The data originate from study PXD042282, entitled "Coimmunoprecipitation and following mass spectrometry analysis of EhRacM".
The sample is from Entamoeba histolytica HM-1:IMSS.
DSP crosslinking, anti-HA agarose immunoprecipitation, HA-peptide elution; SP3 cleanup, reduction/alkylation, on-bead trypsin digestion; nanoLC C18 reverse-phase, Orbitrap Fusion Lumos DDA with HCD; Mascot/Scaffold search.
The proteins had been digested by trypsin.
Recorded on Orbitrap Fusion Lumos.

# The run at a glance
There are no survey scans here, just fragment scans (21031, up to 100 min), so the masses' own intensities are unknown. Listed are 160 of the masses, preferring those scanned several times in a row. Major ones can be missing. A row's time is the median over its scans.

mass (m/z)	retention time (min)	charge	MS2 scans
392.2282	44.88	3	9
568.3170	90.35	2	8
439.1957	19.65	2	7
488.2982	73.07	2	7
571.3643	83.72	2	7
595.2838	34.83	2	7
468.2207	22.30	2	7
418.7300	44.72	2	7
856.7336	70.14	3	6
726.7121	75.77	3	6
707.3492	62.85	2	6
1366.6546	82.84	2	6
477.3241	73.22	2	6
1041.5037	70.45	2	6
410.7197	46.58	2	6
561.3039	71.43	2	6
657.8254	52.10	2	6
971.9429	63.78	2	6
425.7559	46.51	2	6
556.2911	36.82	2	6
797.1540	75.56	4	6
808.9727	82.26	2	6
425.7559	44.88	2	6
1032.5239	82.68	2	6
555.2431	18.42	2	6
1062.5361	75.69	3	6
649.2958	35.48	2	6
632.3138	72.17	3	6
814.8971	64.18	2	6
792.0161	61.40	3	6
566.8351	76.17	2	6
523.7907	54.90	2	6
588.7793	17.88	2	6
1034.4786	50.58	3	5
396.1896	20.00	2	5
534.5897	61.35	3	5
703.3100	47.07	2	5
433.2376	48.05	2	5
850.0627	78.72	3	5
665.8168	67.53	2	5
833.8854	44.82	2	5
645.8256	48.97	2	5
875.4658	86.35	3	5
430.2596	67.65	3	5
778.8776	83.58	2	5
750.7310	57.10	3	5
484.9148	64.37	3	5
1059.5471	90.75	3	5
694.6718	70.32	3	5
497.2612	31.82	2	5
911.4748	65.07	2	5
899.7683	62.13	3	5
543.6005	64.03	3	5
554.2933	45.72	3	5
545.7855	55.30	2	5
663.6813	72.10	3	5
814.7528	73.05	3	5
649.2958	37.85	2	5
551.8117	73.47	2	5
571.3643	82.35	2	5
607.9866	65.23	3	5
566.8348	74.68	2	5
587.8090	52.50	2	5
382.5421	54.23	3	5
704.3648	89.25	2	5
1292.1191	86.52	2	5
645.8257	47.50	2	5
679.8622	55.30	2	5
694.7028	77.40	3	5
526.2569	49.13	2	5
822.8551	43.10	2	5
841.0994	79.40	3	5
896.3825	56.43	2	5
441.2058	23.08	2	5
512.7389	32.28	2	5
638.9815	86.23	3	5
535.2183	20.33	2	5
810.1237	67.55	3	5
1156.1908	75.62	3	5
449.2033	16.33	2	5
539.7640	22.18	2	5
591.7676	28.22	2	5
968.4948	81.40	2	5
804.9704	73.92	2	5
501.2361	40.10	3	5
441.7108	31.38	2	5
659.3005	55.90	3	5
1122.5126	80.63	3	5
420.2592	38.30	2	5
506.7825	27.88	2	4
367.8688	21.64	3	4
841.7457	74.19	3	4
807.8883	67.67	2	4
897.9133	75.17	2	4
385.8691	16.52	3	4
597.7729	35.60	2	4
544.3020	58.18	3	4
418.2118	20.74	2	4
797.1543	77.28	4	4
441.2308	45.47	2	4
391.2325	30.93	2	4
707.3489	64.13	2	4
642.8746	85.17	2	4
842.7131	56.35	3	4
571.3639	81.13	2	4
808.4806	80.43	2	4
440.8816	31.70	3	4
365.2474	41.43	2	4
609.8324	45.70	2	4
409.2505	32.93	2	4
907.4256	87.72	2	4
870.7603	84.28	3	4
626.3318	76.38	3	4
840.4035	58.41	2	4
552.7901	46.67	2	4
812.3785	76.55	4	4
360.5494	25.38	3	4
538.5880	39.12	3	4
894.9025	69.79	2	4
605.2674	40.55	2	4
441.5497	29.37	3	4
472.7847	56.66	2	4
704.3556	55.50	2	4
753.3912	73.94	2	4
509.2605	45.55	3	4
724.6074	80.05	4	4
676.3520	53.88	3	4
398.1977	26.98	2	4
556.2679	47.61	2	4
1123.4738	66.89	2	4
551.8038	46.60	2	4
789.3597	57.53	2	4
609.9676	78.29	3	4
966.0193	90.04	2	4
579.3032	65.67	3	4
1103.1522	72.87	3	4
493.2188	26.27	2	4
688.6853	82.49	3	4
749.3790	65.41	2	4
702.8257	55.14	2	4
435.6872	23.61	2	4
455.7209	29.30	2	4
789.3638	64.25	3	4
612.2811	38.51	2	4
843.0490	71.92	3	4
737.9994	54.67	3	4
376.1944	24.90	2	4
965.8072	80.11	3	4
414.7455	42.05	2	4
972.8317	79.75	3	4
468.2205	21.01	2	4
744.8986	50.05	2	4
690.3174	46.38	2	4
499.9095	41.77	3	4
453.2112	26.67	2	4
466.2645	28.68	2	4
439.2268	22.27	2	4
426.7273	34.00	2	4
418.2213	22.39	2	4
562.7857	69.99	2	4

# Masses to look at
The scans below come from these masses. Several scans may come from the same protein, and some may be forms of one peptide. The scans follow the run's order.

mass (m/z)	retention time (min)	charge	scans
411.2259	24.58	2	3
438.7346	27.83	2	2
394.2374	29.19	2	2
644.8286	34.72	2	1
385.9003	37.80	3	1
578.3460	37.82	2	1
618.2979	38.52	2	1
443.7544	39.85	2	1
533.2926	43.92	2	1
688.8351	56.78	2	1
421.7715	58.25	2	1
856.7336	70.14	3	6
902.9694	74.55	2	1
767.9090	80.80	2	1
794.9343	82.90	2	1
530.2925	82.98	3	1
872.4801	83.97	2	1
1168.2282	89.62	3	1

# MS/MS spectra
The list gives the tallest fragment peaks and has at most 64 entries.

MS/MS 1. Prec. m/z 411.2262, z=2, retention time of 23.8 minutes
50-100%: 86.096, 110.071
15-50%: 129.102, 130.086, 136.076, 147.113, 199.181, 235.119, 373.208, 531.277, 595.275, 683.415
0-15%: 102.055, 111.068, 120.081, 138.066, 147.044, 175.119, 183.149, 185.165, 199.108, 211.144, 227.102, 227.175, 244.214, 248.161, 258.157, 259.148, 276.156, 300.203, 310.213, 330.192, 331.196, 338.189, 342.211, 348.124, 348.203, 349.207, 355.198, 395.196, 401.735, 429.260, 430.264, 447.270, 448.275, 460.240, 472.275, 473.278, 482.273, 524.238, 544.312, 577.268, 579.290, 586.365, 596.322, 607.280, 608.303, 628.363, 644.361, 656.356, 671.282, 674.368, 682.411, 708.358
Annotation:
* 147.113 = y1 +K
* 248.161 = y2 +T
* 395.196 = y3 +M(ox)
* 524.238 = y4 +E
* 595.275 = y5 +A
* 708.358 = y6 +L
* 227.175 = b2 +IL
* 129.102 = y1-H2O
* 130.086 = y1-NH3
* 331.196 = y3-CH4SO
* 460.240 = y4-CH4SO
* 531.277 = y5-CH4SO
* 577.268 = y5-H2O
* 644.361 = y6-CH4SO
* 199.181 = a2
* 348.124 = int(AEM(ox))
* 86.096 = imm L/I
* 102.055 = imm E
Top hit: ILAEM(ox)TK (confidence 99%)
Likely co-fragmented peptide: HPLVPEK (2+, m/z 410.24): b2 235.119, y2 276.156, b3 348.203, y3 373.208, b4 447.270, y4 472.275, y6 682.411

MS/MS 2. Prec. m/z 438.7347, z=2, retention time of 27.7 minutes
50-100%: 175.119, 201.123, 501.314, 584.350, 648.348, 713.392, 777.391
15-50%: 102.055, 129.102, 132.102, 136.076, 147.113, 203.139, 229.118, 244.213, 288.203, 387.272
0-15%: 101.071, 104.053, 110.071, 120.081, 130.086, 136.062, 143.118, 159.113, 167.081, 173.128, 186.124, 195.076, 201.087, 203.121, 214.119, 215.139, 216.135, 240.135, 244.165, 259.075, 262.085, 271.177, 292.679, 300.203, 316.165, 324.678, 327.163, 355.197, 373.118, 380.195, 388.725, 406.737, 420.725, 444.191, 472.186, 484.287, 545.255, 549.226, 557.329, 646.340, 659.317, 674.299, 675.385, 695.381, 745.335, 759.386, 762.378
Annotation:
* 175.119 = y1 +R
* 288.203 = y2 +I
* 387.272 = y3 +V
* 501.314 = y4 +N
* 648.348 = y5 +M(ox)
* 324.678 = y5²⁺
* 777.391 = y6 +E
* 229.118 = b2 +VE
* 271.177 = y2-NH3
* 484.287 = y4-NH3
* 584.350 = y5-CH4SO
* 292.679 = y5-CH4SO²⁺
* 316.165 = y5-NH3²⁺
* 713.392 = y6-CH4SO
* 759.386 = y6-H2O
* 380.195 = y6-H2O²⁺
* 472.186 = b4-H2O
* 201.123 = a2
* 406.737 = p-CH4SO²⁺
* 186.124 = int(NV-CO)
* 214.119 = int(NV)
* 262.085 = int(M(ox)N)
* 102.055 = imm E
* 104.053 = imm M
Top hit: VEM(ox)NVIR (confidence 99%)

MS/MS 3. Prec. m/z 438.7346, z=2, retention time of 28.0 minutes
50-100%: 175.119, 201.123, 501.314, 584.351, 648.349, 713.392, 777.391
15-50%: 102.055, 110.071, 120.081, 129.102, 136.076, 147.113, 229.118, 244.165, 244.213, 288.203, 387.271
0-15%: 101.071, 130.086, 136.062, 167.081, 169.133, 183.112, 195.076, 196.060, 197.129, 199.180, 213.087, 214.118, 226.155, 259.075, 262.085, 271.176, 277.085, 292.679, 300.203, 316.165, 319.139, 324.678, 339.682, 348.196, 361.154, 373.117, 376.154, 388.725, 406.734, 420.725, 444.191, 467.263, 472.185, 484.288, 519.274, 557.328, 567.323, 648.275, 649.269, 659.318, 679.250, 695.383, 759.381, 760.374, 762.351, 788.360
The same precursor as scan 2 and at about the same time. The peaks in common include scan 2's b2, y1, y2, y3, y4, y5, y5²⁺ and y6.
Annotation:
* 175.119 = y1 +R
* 288.203 = y2 +I
* 387.271 = y3 +V
* 501.314 = y4 +N
* 648.349 = y5 +M(ox)
* 324.678 = y5²⁺
* 777.391 = y6 +E
* 229.118 = b2 +VE
* 376.154 = b3 +M(ox)
* 271.176 = y2-NH3
* 484.288 = y4-NH3
* 584.351 = y5-CH4SO
* 292.679 = y5-CH4SO²⁺
* 316.165 = y5-NH3²⁺
* 713.392 = y6-CH4SO
* 759.381 = y6-H2O
* 472.185 = b4-H2O
* 201.123 = a2
* 406.734 = p-CH4SO²⁺
* 214.118 = int(NV)
* 259.075 = int(EM(ox)-H2O)
* 262.085 = int(M(ox)N)
* 277.085 = int(EM(ox))
* 361.154 = int(M(ox)NV)
* 102.055 = imm E
Top hit: VEM(ox)NVIR (confidence 99%)

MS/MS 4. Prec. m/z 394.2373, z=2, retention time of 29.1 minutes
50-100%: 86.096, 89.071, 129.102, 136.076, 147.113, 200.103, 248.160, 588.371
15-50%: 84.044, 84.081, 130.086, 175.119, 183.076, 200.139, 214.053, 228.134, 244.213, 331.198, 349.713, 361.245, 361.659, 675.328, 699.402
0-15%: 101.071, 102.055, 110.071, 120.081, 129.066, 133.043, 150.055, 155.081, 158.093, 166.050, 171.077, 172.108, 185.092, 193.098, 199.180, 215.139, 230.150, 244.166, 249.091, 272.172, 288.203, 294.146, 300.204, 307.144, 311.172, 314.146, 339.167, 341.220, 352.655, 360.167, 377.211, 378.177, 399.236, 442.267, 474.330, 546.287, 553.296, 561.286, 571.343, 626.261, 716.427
Annotation:
* 147.113 = y1 +K
* 248.160 = y2 +T
* 361.245 = y3 +L
* 474.330 = y4 +I
* 588.371 = y5 +N
* 716.427 = y6 +Q
* 200.103 = b2 +AQ
* 314.146 = b3 +N
* 129.102 = y1-H2O
* 130.086 = y1-NH3
* 230.150 = y2-H2O
* 571.343 = y5-NH3
* 699.402 = y6-NH3
* 349.713 = y6-H2O²⁺
* 183.076 = b2-NH3
* 172.108 = a2
* 200.139 = int(NI-CO)
* 215.139 = int(LT)
* 228.134 = int(NI)
* 341.220 = int(NIL)
* 442.267 = int(NILT)
* 84.044 = imm Q-NH3
* 84.081 = imm K-NH3
* 86.096 = imm L/I
* 101.071 = imm Q
Top hit: AQNILTK (confidence 99%)

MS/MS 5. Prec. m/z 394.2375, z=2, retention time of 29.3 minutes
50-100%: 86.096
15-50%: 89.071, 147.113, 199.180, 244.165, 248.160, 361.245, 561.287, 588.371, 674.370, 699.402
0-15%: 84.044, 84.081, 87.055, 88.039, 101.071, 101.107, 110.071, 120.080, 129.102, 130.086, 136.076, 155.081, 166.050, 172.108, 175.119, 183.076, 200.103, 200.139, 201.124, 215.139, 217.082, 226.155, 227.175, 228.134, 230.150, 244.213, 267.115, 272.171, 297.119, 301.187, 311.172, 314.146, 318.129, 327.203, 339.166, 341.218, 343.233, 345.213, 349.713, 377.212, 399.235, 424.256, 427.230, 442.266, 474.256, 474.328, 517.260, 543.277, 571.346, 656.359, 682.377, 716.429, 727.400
Same precursor as scan 4 and at about the same time. Shared peaks include that scan's b2, b3, y1, y2, y3, y4, y5 and y6.
Annotation:
* 147.113 = y1 +K
* 248.160 = y2 +T
* 361.245 = y3 +L
* 474.328 = y4 +I
* 588.371 = y5 +N
* 716.429 = y6 +Q
* 200.103 = b2 +AQ
* 314.146 = b3 +N
* 427.230 = b4 +I
* 129.102 = y1-H2O
* 130.086 = y1-NH3
* 230.150 = y2-H2O
* 343.233 = y3-H2O
* 571.346 = y5-NH3
* 699.402 = y6-NH3
* 349.713 = y6-H2O²⁺
* 183.076 = b2-NH3
* 297.119 = b3-NH3
* 172.108 = a2
* 399.235 = a4
* 199.180 = int(IL-CO)
* 200.139 = int(NI-CO)
* 215.139 = int(LT)
* 227.175 = int(IL)
* 228.134 = int(NI)
* 341.218 = int(NIL)
* 442.266 = int(NILT)
* 84.044 = imm Q-NH3
* 84.081 = imm K-NH3
* 86.096 = imm L/I
* 87.055 = imm N
* 101.071 = imm Q
* 101.107 = imm K
Top hit: AQNILTK (confidence 99%)

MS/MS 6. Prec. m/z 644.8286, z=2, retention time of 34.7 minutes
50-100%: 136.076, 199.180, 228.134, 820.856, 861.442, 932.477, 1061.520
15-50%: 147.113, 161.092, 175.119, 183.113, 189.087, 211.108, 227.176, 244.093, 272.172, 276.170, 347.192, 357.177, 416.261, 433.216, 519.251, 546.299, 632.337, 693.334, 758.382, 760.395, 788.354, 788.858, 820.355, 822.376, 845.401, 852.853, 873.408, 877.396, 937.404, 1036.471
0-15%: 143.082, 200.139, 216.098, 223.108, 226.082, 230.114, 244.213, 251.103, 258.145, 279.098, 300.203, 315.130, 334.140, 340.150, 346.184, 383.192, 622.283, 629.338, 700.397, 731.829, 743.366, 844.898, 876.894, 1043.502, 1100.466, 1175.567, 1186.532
Annotation:
* 175.119 = y1 +R
* 276.170 = y2 +T
* 519.251 = y4 +NE
* 632.337 = y5 +L
* 760.395 = y6 +Q
* 861.442 = y7 +T
* 932.477 = y8 +A
* 1061.520 = y9 +E
* 1175.567 = y10 +N
* 228.134 = b2 +LN
* 357.177 = b3 +E
* 743.366 = y6-NH3
* 1043.502 = y9-H2O
* 211.108 = b2-NH3
* 340.150 = b3-NH3
* 200.139 = a2
* 315.130 = int(NEA)
Top hit: LNEATQLNETR (confidence 99%)
Likely co-fragmented peptide: TSYDEM(ox)LSGNR (2+, m/z 644.78): b2 189.087, y3 346.184, y4 433.216, y5 546.299, y6 693.334, y7 822.376, y8 937.404, y9 1100.466

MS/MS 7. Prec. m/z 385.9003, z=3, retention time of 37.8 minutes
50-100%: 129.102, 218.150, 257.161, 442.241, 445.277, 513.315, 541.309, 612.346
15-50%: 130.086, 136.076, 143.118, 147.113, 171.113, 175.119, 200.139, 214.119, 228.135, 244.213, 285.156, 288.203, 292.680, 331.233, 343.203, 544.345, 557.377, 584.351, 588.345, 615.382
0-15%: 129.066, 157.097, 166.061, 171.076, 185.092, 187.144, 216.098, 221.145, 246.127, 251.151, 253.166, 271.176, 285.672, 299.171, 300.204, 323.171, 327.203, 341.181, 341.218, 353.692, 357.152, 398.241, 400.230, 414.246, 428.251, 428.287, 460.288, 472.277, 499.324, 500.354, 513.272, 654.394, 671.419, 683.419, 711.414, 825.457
Annotation:
* 147.113 = y1 +K
* 218.150 = y2 +A
* 331.233 = y3 +I
* 445.277 = y4 +N
* 544.345 = y5 +V
* 615.382 = y6 +A
* 442.241 = b4
* 541.309 = b5 +V
* 612.346 = b6 +A
* 711.414 = b7 +V
* 825.457 = b8 +N
* 129.102 = y1-H2O
* 130.086 = y1-NH3
* 200.139 = y2-H2O
* 428.251 = y4-NH3
* 253.166 = b2-NH3
* 414.246 = a4
* 513.315 = a5
* 584.351 = a6
* 683.419 = a7
* 143.118 = int(VA-CO)
* 157.097 = int(GV)
* 171.113 = int(VA)
* 214.119 = int(VN)
* 228.135 = int(NI)
* 285.156 = int(AVN)
* 299.171 = int(NIA)
* 327.203 = int(VNI)
* 398.241 = int(AVNI)
Top hit: IRDGVAVNIAK (confidence 99%)

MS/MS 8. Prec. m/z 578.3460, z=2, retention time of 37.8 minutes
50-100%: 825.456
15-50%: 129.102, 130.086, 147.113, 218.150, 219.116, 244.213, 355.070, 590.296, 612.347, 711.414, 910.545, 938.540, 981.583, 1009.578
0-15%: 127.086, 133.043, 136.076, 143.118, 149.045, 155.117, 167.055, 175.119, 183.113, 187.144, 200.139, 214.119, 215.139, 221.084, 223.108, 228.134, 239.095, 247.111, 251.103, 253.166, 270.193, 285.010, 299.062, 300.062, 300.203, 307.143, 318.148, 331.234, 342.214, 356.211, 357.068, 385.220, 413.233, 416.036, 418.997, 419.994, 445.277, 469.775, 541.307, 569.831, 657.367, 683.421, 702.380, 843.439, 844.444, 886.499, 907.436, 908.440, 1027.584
Same neutral mass as scan 7, at another charge and at about the same time. The peaks in common include that scan's b5, b6, b7, b8, y1, y2, y3 and y4.
Annotation:
* 147.113 = y1 +K
* 218.150 = y2 +A
* 331.234 = y3 +I
* 445.277 = y4 +N
* 886.499 = y9
* 270.193 = b2 +IR
* 385.220 = b3 +D
* 541.307 = b5 +GV
* 612.347 = b6 +A
* 711.414 = b7 +V
* 356.211 = b7²⁺
* 825.456 = b8 +N
* 413.233 = b8²⁺
* 938.540 = b9 +I
* 469.775 = b9²⁺
* 1009.578 = b10 +A
* 129.102 = y1-H2O
* 130.086 = y1-NH3
* 200.139 = y2-H2O
* 253.166 = b2-NH3
* 683.421 = a7
* 910.545 = a9
* 981.583 = a10
* 569.831 = p-NH3²⁺
* 214.119 = int(VN)
* 228.134 = int(NI)
Top hit: IRDGVAVNIAK (confidence 99%)

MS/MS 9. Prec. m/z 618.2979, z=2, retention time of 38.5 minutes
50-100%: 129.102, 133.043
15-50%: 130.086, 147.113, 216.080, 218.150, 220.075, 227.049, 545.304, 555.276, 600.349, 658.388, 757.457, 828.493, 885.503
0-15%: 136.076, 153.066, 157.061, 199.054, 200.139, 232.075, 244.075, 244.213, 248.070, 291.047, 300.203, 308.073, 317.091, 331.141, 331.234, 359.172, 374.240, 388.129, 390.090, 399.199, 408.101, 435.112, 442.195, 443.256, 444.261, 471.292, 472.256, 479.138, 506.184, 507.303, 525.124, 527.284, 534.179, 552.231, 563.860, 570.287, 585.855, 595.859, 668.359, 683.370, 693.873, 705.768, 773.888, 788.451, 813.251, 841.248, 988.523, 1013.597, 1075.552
Annotation:
* 147.113 = y1 +K
* 374.240 = y3 +NI
* 545.304 = y5 +GN
* 658.388 = y6 +I
* 757.457 = y7 +V
* 828.493 = y8 +A
* 988.523 = y9 +C(cam)
* 1075.552 = y10 +S
* 248.070 = b2 +C(cam)S
* 408.101 = b3 +C(cam)
* 479.138 = b4 +A
* 129.102 = y1-H2O
* 130.086 = y1-NH3
* 390.090 = b3-H2O
* 133.043 = a1
* 220.075 = a2
* 331.141 = int(C(cam)AV)
* 399.199 = int(IGNN)
Top hit: C(cam)SC(cam)AVIGNNIK (confidence 99%)
Likely co-fragmented peptide: C(cam)M(ox)C(cam)GC(cam)GVKPSEQLIAK (3+, m/z 618.62): y2 218.150, b2 308.073, y3 331.234, b4 525.124, y7 788.451, b7 841.248, y8 885.503, y9 1013.597

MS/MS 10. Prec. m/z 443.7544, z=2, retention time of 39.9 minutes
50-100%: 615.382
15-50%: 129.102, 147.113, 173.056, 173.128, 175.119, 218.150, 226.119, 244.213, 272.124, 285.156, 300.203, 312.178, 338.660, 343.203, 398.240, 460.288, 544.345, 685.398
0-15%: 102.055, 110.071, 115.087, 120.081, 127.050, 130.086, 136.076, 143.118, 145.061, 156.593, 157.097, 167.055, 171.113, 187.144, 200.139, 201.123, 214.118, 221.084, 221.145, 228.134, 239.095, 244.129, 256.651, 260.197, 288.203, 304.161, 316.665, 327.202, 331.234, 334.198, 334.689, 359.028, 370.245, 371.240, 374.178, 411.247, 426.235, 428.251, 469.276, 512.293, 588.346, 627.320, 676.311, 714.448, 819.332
Relative to scan 8, this peptide measures about 269.18 Da lighter. Shared peaks include that scan's y1, y2 and y3. Moved by the same mass: that scan's b5 to 272.124 (b3 here).
Annotation:
* 147.113 = y1 +K
* 218.150 = y2 +A
* 331.234 = y3 +I
* 544.345 = y5 +VN
* 615.382 = y6 +A
* 714.448 = y7 +V
* 173.056 = b2 +DG
* 272.124 = b3 +V
* 129.102 = y1-H2O
* 130.086 = y1-NH3
* 200.139 = y2-H2O
* 201.123 = y2-NH3
* 428.251 = y4-NH3
* 145.061 = a2
* 244.129 = a3
* 228.134 = int(GVA)
* 285.156 = int(AVN)
* 327.202 = int(VNI)
* 398.240 = int(AVNI)
Top hit: DGVAVNIAK (confidence 99%)
Likely co-fragmented peptide: LSPQTALR (2+, m/z 443.26): y1 175.119, y2 288.203, b4 426.235, y4 460.288, y5 588.346, y6 685.398

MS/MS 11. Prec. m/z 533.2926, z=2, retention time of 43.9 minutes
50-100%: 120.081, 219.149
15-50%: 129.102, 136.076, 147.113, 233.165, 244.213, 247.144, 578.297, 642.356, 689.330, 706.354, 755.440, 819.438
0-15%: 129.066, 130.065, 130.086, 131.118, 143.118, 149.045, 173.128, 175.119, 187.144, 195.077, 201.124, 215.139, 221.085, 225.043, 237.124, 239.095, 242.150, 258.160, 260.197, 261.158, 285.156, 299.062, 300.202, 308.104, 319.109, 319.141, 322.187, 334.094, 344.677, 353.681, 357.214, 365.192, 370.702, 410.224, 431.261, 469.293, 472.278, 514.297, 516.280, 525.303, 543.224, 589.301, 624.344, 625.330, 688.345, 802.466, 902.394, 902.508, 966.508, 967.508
Annotation:
* 147.113 = y1 +K
* 260.197 = y2 +I
* 431.261 = y4 +GN
* 578.297 = y5 +M(ox)
* 706.354 = y6 +Q
* 353.681 = y6²⁺
* 819.438 = y7 +I
* 410.224 = y7²⁺
* 966.508 = y8 +F
* 247.144 = b2 +VF
* 129.102 = y1-H2O
* 130.086 = y1-NH3
* 357.214 = y3-NH3
* 514.297 = y5-CH4SO
* 642.356 = y6-CH4SO
* 689.330 = y6-NH3
* 755.440 = y7-CH4SO
* 902.508 = y8-CH4SO
* 219.149 = a2
* 233.165 = int(FI-CO)
* 242.150 = int(IQ)
* 261.158 = int(FI)
* 285.156 = int(GNI)
* 319.109 = int(M(ox)GN)
* 120.081 = imm F
* 967.508 = y8 iso1
Top hit: VFIQM(ox)GNIK (confidence 99%)

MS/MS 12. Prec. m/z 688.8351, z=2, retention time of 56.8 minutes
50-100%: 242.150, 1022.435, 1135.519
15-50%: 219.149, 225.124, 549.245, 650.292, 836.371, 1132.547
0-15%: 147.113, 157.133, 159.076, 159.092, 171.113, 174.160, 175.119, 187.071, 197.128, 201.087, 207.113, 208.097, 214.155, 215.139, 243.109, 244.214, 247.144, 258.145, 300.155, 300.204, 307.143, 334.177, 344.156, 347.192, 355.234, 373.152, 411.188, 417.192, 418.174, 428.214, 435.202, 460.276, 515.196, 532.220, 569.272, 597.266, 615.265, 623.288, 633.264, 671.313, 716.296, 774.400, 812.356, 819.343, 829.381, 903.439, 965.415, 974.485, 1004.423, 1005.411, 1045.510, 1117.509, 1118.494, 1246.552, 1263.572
Annotation:
* 147.113 = y1 +K
* 307.143 = y2 +C(cam)
* 435.202 = y3 +Q
* 549.245 = y4 +N
* 650.292 = y5 +T
* 836.371 = y6 +W
* 965.415 = y7 +E
* 1022.435 = y8 +G
* 1135.519 = y9 +L
* 1263.572 = y10 +Q
* 242.150 = b2 +IQ
* 355.234 = b3 +L
* 417.192 = y3-H2O
* 418.174 = y3-NH3
* 532.220 = y4-NH3
* 633.264 = y5-NH3
* 819.343 = y6-NH3
* 1004.423 = y8-H2O
* 1005.411 = y8-NH3
* 1117.509 = y9-H2O
* 1118.494 = y9-NH3
* 1246.552 = y10-NH3
* 623.288 = y10-H2O²⁺
* 225.124 = b2-NH3
* 214.155 = a2
* 159.076 = int(GE-CO)
* 171.113 = int(LG)
* 187.071 = int(GE)
* 243.109 = int(NQ)
* 300.155 = int(LGE)
* 344.156 = int(TNQ)
* 373.152 = int(GEW)
* 428.214 = int(QLGE)
* 159.092 = imm W
Top hit: IQLGEWTNQC(cam)K (confidence 99%)

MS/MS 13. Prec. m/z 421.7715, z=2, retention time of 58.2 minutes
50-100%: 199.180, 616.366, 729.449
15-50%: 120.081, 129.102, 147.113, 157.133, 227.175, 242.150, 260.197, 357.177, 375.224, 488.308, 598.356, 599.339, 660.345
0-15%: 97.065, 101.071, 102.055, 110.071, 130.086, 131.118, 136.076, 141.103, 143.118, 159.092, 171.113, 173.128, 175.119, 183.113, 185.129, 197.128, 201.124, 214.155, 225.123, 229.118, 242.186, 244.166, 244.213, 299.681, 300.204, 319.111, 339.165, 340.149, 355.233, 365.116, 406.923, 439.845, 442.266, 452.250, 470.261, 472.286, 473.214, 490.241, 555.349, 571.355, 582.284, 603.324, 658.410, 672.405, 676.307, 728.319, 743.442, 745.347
Annotation:
* 147.113 = y1 +K
* 260.197 = y2 +L
* 375.224 = y3 +D
* 488.308 = y4 +L
* 616.366 = y5 +Q
* 729.449 = y6 +I
* 227.175 = b2 +II
* 355.233 = b3 +Q
* 129.102 = y1-H2O
* 130.086 = y1-NH3
* 242.186 = y2-H2O
* 598.356 = y5-H2O
* 599.339 = y5-NH3
* 299.681 = y5-H2O²⁺
* 199.180 = a2
* 201.124 = int(LD-CO)
* 229.118 = int(LD)
* 357.177 = int(QLD)
* 470.261 = int(IQLD)
* 101.071 = imm Q
Top hit: IIQLDLK (confidence 95%)
Likely co-fragmented peptide: ALGLWER (2+, m/z 422.74): y1 175.119, b2 185.129, b3 242.150, y3 490.241, y4 603.324, y5 660.345

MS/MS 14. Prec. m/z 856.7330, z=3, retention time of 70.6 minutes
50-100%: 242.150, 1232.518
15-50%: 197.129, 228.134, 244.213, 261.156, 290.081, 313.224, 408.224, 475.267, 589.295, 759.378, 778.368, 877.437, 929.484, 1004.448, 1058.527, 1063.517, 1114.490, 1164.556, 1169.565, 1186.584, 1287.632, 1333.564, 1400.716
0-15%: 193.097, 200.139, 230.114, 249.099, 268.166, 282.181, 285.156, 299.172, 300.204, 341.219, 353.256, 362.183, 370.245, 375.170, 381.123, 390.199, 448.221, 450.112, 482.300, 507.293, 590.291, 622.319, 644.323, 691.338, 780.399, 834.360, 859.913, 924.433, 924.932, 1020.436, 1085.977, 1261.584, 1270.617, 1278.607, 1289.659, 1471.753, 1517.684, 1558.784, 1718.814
Annotation:
* 691.338 = y7
* 778.368 = y8 +S
Top hit: SSPFGSSTEPPRDKDTTSSTGEAAR (confidence 60%)
Likely co-fragmented peptide: FTWNTWVSTSQEAR (2+, m/z 856.91): y5 590.291, y8 877.437, y9 1063.517, y11 1278.607

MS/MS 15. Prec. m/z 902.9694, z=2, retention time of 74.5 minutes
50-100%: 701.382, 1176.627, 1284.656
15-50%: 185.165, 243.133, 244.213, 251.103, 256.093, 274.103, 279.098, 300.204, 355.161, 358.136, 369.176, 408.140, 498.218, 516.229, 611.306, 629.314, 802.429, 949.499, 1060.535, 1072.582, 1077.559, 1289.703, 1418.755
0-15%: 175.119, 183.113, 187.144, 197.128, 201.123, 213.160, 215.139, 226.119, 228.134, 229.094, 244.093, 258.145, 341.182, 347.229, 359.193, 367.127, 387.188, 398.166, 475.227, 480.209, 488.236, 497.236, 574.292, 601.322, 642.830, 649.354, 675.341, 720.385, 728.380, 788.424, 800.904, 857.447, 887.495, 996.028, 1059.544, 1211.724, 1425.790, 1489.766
Annotation:
* 347.229 = y3 +SIK
* 701.382 = y6 +PQE
* 802.429 = y7 +T
* 949.499 = y8 +F
* 1077.559 = y9 +Q
* 1176.627 = y10 +V
* 1289.703 = y11 +L
* 1418.755 = y12 +E
* 274.103 = b3 +N(deam)GT
* 387.188 = b4 +I
* 516.229 = b5 +E
* 629.314 = b6 +L
* 728.380 = b7 +V
* 1059.544 = y9-H2O
* 1060.535 = y9-NH3
* 256.093 = b3-H2O
* 369.176 = b4-H2O
* 498.218 = b5-H2O
* 611.306 = b6-H2O
* 359.193 = a4
* 488.236 = a5
* 601.322 = a6
* 183.113 = int(SI-H2O)
* 185.165 = int(LV-CO)
* 187.144 = int(TI-CO)
* 197.128 = int(TI-H2O)
* 201.123 = int(SI)
* 213.160 = int(LV)
* 215.139 = int(TI)
* 226.119 = int(PQ)
* 228.134 = int(VQ)
* 243.133 = int(IE)
* 355.161 = int(PQE)
Top hit: N(deam)GTIELVQFTPQESIK (confidence 99%)

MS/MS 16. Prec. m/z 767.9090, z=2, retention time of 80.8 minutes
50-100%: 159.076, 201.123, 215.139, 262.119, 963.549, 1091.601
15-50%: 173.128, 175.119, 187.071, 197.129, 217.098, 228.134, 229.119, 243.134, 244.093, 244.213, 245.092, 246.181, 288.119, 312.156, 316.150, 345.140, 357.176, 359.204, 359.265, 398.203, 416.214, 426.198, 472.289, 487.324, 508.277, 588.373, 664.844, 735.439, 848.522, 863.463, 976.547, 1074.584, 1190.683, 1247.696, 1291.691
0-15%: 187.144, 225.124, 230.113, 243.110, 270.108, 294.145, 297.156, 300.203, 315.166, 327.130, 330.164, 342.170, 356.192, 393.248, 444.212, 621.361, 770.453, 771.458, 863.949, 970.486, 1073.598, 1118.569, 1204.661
Annotation:
* 246.181 = y2 +VK
* 359.265 = y3 +L
* 487.324 = y4 +Q
* 588.373 = y5 +T
* 735.439 = y6 +F
* 848.522 = y7 +L
* 963.549 = y8 +D
* 1091.601 = y9 +Q
* 1190.683 = y10 +V
* 1247.696 = y11 +G
* 159.076 = b2 +TG
* 288.119 = b3 +E
* 345.140 = b4 +G
* 444.212 = b5 +V
* 1073.598 = y9-H2O
* 1074.584 = y9-NH3
* 270.108 = b3-H2O
* 327.130 = b4-H2O
* 426.198 = b5-H2O
* 416.214 = a5
* 244.093 = int(GEG)
* 357.176 = int(QDL)
Top hit: TGEGVQDLFTQLVK (confidence 99%)

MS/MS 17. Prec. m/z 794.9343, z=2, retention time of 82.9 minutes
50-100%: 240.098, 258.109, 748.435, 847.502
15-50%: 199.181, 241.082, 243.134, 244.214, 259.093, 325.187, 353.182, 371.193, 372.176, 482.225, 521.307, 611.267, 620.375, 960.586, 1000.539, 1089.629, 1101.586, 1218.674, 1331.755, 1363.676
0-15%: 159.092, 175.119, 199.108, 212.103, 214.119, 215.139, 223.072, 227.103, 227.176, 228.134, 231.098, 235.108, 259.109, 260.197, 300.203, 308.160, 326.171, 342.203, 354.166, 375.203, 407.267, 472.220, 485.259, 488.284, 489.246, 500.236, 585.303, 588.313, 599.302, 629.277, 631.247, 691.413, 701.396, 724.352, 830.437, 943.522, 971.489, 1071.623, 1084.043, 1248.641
Annotation:
* 260.197 = y2 +LK
* 407.267 = y3 +F
* 521.307 = y4 +N
* 620.375 = y5 +V
* 691.413 = y6 +A
* 748.435 = y7 +G
* 847.502 = y8 +V
* 960.586 = y9 +I
* 1089.629 = y10 +E
* 1218.674 = y11 +E
* 1331.755 = y12 +L
* 258.109 = b2 +EQ
* 371.193 = b3 +L
* 500.236 = b4 +E
* 629.277 = b5 +E
* 1071.623 = y10-H2O
* 240.098 = b2-H2O
* 241.082 = b2-NH3
* 353.182 = b3-H2O
* 354.166 = b3-NH3
* 482.225 = b4-H2O
* 611.267 = b5-H2O
* 724.352 = b6-H2O
* 214.119 = int(VN)
* 215.139 = int(LE-CO)
* 228.134 = int(VGA)
* 231.098 = int(EE-CO)
* 243.134 = int(LE)
* 259.093 = int(EE)
* 342.203 = int(EIV)
* 372.176 = int(LEE)
* 375.203 = int(NFL)
* 485.259 = int(LEEI)
Top hit: EQLEEIVGAVNFLK (confidence 99%)

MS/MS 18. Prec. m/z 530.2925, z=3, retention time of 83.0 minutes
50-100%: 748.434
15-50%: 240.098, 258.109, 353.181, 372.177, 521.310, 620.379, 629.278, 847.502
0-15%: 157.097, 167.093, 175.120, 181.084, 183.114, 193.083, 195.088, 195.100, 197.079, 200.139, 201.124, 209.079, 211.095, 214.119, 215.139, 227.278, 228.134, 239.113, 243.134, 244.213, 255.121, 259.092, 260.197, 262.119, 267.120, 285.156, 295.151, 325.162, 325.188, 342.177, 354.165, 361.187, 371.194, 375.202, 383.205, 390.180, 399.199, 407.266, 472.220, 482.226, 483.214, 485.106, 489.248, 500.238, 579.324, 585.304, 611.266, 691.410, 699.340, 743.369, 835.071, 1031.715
Same neutral mass as scan 17, at another charge and at about the same time. Recurring here: scan 17's b5, y2, y3, y4, y5, y6, y7 and y8.
Annotation:
* 260.197 = y2 +LK
* 407.266 = y3 +F
* 521.310 = y4 +N
* 620.379 = y5 +V
* 691.410 = y6 +A
* 748.434 = y7 +G
* 847.502 = y8 +V
* 258.109 = b2 +EQ
* 371.194 = b3 +L
* 500.238 = b4 +E
* 629.278 = b5 +E
* 240.098 = b2-H2O
* 353.181 = b3-H2O
* 354.165 = b3-NH3
* 482.226 = b4-H2O
* 483.214 = b4-NH3
* 611.266 = b5-H2O
* 157.097 = int(VG)
* 214.119 = int(VN)
* 215.139 = int(LE-CO)
* 228.134 = int(VGA)
* 243.134 = int(LE)
* 259.092 = int(EE)
* 262.119 = int(NF)
* 285.156 = int(AVN)
* 342.177 = int(GAVN)
* 361.187 = int(VNF)
* 372.177 = int(LEE)
* 375.202 = int(NFL)
Top hit: EQLEEIVGAVNFLK (confidence 99%)

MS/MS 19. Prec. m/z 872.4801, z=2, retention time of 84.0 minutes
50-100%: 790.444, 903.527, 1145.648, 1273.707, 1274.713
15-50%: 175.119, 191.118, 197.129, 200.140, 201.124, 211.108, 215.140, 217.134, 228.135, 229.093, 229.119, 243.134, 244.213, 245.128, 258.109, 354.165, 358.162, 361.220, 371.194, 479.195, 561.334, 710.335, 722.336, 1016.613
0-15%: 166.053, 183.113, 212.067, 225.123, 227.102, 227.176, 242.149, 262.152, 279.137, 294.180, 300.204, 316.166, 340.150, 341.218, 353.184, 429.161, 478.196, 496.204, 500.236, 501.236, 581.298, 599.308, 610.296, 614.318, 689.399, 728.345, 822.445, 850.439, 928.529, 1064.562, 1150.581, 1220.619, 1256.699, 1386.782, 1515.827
Annotation:
* 175.119 = y1 +R
* 262.152 = y2 +S
* 361.220 = y3 +V
* 561.334 = y5 +SL
* 689.399 = y6 +Q
* 790.444 = y7 +T
* 903.527 = y8 +L
* 1016.613 = y9 +I
* 1145.648 = y10 +E
* 1273.707 = y11 +Q
* 1386.782 = y12 +L
* 1515.827 = y13 +E
* 229.119 = b2 +EV
* 358.162 = b3 +E
* 599.308 = b5 +LQ
* 728.345 = b6 +E
* 245.128 = y2-NH3
* 1256.699 = y11-NH3
* 211.108 = b2-H2O
* 340.150 = b3-H2O
* 581.298 = b5-H2O
* 710.335 = b6-H2O
* 201.124 = a2
* 197.129 = int(LT-H2O)
* 215.140 = int(LT)
* 225.123 = int(EL-H2O)
* 227.176 = int(IL)
* 242.149 = int(LQ)
* 243.134 = int(EL)
* 258.109 = int(QE)
* 353.184 = int(ELQ-H2O)
* 371.194 = int(ELQ)
* 500.236 = int(ELQE)
Top hit: EVELQEILTQSLVSR (confidence 99%)

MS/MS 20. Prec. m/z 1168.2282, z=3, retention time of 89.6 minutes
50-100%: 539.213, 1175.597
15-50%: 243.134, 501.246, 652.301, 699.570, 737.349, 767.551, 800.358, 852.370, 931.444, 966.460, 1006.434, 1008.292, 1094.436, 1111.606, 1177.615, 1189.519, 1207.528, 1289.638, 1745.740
Annotation:
* 737.349 = y7
* 852.370 = y8 +D
* 1175.597 = y11 +PLL
* 1289.638 = y12 +N
* 1094.436 = b9
* 1207.528 = b10 +L
* 1745.740 = b14
* 800.358 = b7-CH4SO
* 1189.519 = b10-H2O
* 243.134 = int(IE)
* 501.246 = int(PQFQ)
* 539.213 = int(PYYD)
* 652.301 = int(PYYDI)
Top hit: EM(ox)PQFQSETLPYYDIIELNPLLDSSAM(ox)TPK (confidence 60%)

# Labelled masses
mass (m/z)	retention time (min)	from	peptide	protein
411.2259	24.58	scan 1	ILAEM(ox)TK	Phorbol-ester/DAG-type domain-containing protein (C4LVC1)
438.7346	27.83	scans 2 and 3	VEM(ox)NVIR	Vacuolar sorting protein 26, putative (C4LYW0)
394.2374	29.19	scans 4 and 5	AQNILTK	40S ribosomal protein S12 (C4LVN9)
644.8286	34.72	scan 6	LNEATQLNETR	Phorbol-ester/DAG-type domain-containing protein (C4LVC1)
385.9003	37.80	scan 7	IRDGVAVNIAK	40S ribosomal protein S12 (C4LVN9)
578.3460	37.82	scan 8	IRDGVAVNIAK	40S ribosomal protein S12 (C4LVN9)
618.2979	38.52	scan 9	C(cam)SC(cam)AVIGNNIK	40S ribosomal protein S12 (C4LVN9)
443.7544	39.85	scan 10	DGVAVNIAK	40S ribosomal protein S12 (C4LVN9)
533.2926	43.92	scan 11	VFIQM(ox)GNIK	Vacuolar sorting protein 26, putative (C4LYW0)
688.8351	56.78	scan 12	IQLGEWTNQC(cam)K	40S ribosomal protein S12 (C4LVN9)
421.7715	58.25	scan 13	IIQLDLK	Vacuolar sorting protein 26, putative (C4LYW0)
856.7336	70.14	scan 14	SSPFGSSTEPPRDKDTTSSTGEAAR (uncertain)	Phorbol-ester/DAG-type domain-containing protein (C4LVC1), if the peptide is right
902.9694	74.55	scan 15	N(deam)GTIELVQFTPQESIK	Vacuolar sorting protein 26, putative (C4LYW0)
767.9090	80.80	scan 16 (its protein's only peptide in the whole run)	TGEGVQDLFTQLVK	Rab B GTPase (A0A8U0WNX9) (rests on one peptide)
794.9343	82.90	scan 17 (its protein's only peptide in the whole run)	EQLEEIVGAVNFLK	TLDc domain-containing protein (C4M5P7) (rests on one peptide)
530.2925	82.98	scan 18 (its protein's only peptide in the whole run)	EQLEEIVGAVNFLK	TLDc domain-containing protein (C4M5P7) (rests on one peptide)
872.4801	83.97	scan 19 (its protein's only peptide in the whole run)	EVELQEILTQSLVSR	3' exoribonuclease family protein (C4LW17) (rests on one peptide)
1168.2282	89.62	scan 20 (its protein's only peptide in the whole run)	EM(ox)PQFQSETLPYYDIIELNPLLDSSAM(ox)TPK (uncertain)	asparaginase (C4LUV6), if the peptide is right (rests on one peptide)

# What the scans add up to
- Scans 1 and 6: 2 peptides of Phorbol-ester/DAG-type domain-containing protein (EHI_197040, C4LVC1). These scans cover residues 102-112 and 126-132 of its 882 residues. Scan 14 may belong here too.
- Scans 2, 3, 11, 13 and 15: 4 peptides of Vacuolar sorting protein 26, putative (EHI_010730, C4LYW0). These scans cover residues 34-49, 52-60, 171-177 and 205-211 of its 398 residues.
- Scans 4, 5, 7, 8, 9, 10 and 12: 5 peptides of 40S ribosomal protein S12 (EHI_186720, C4LVN9). These scans cover residues 30-36 and 86-118 of its 132 residues.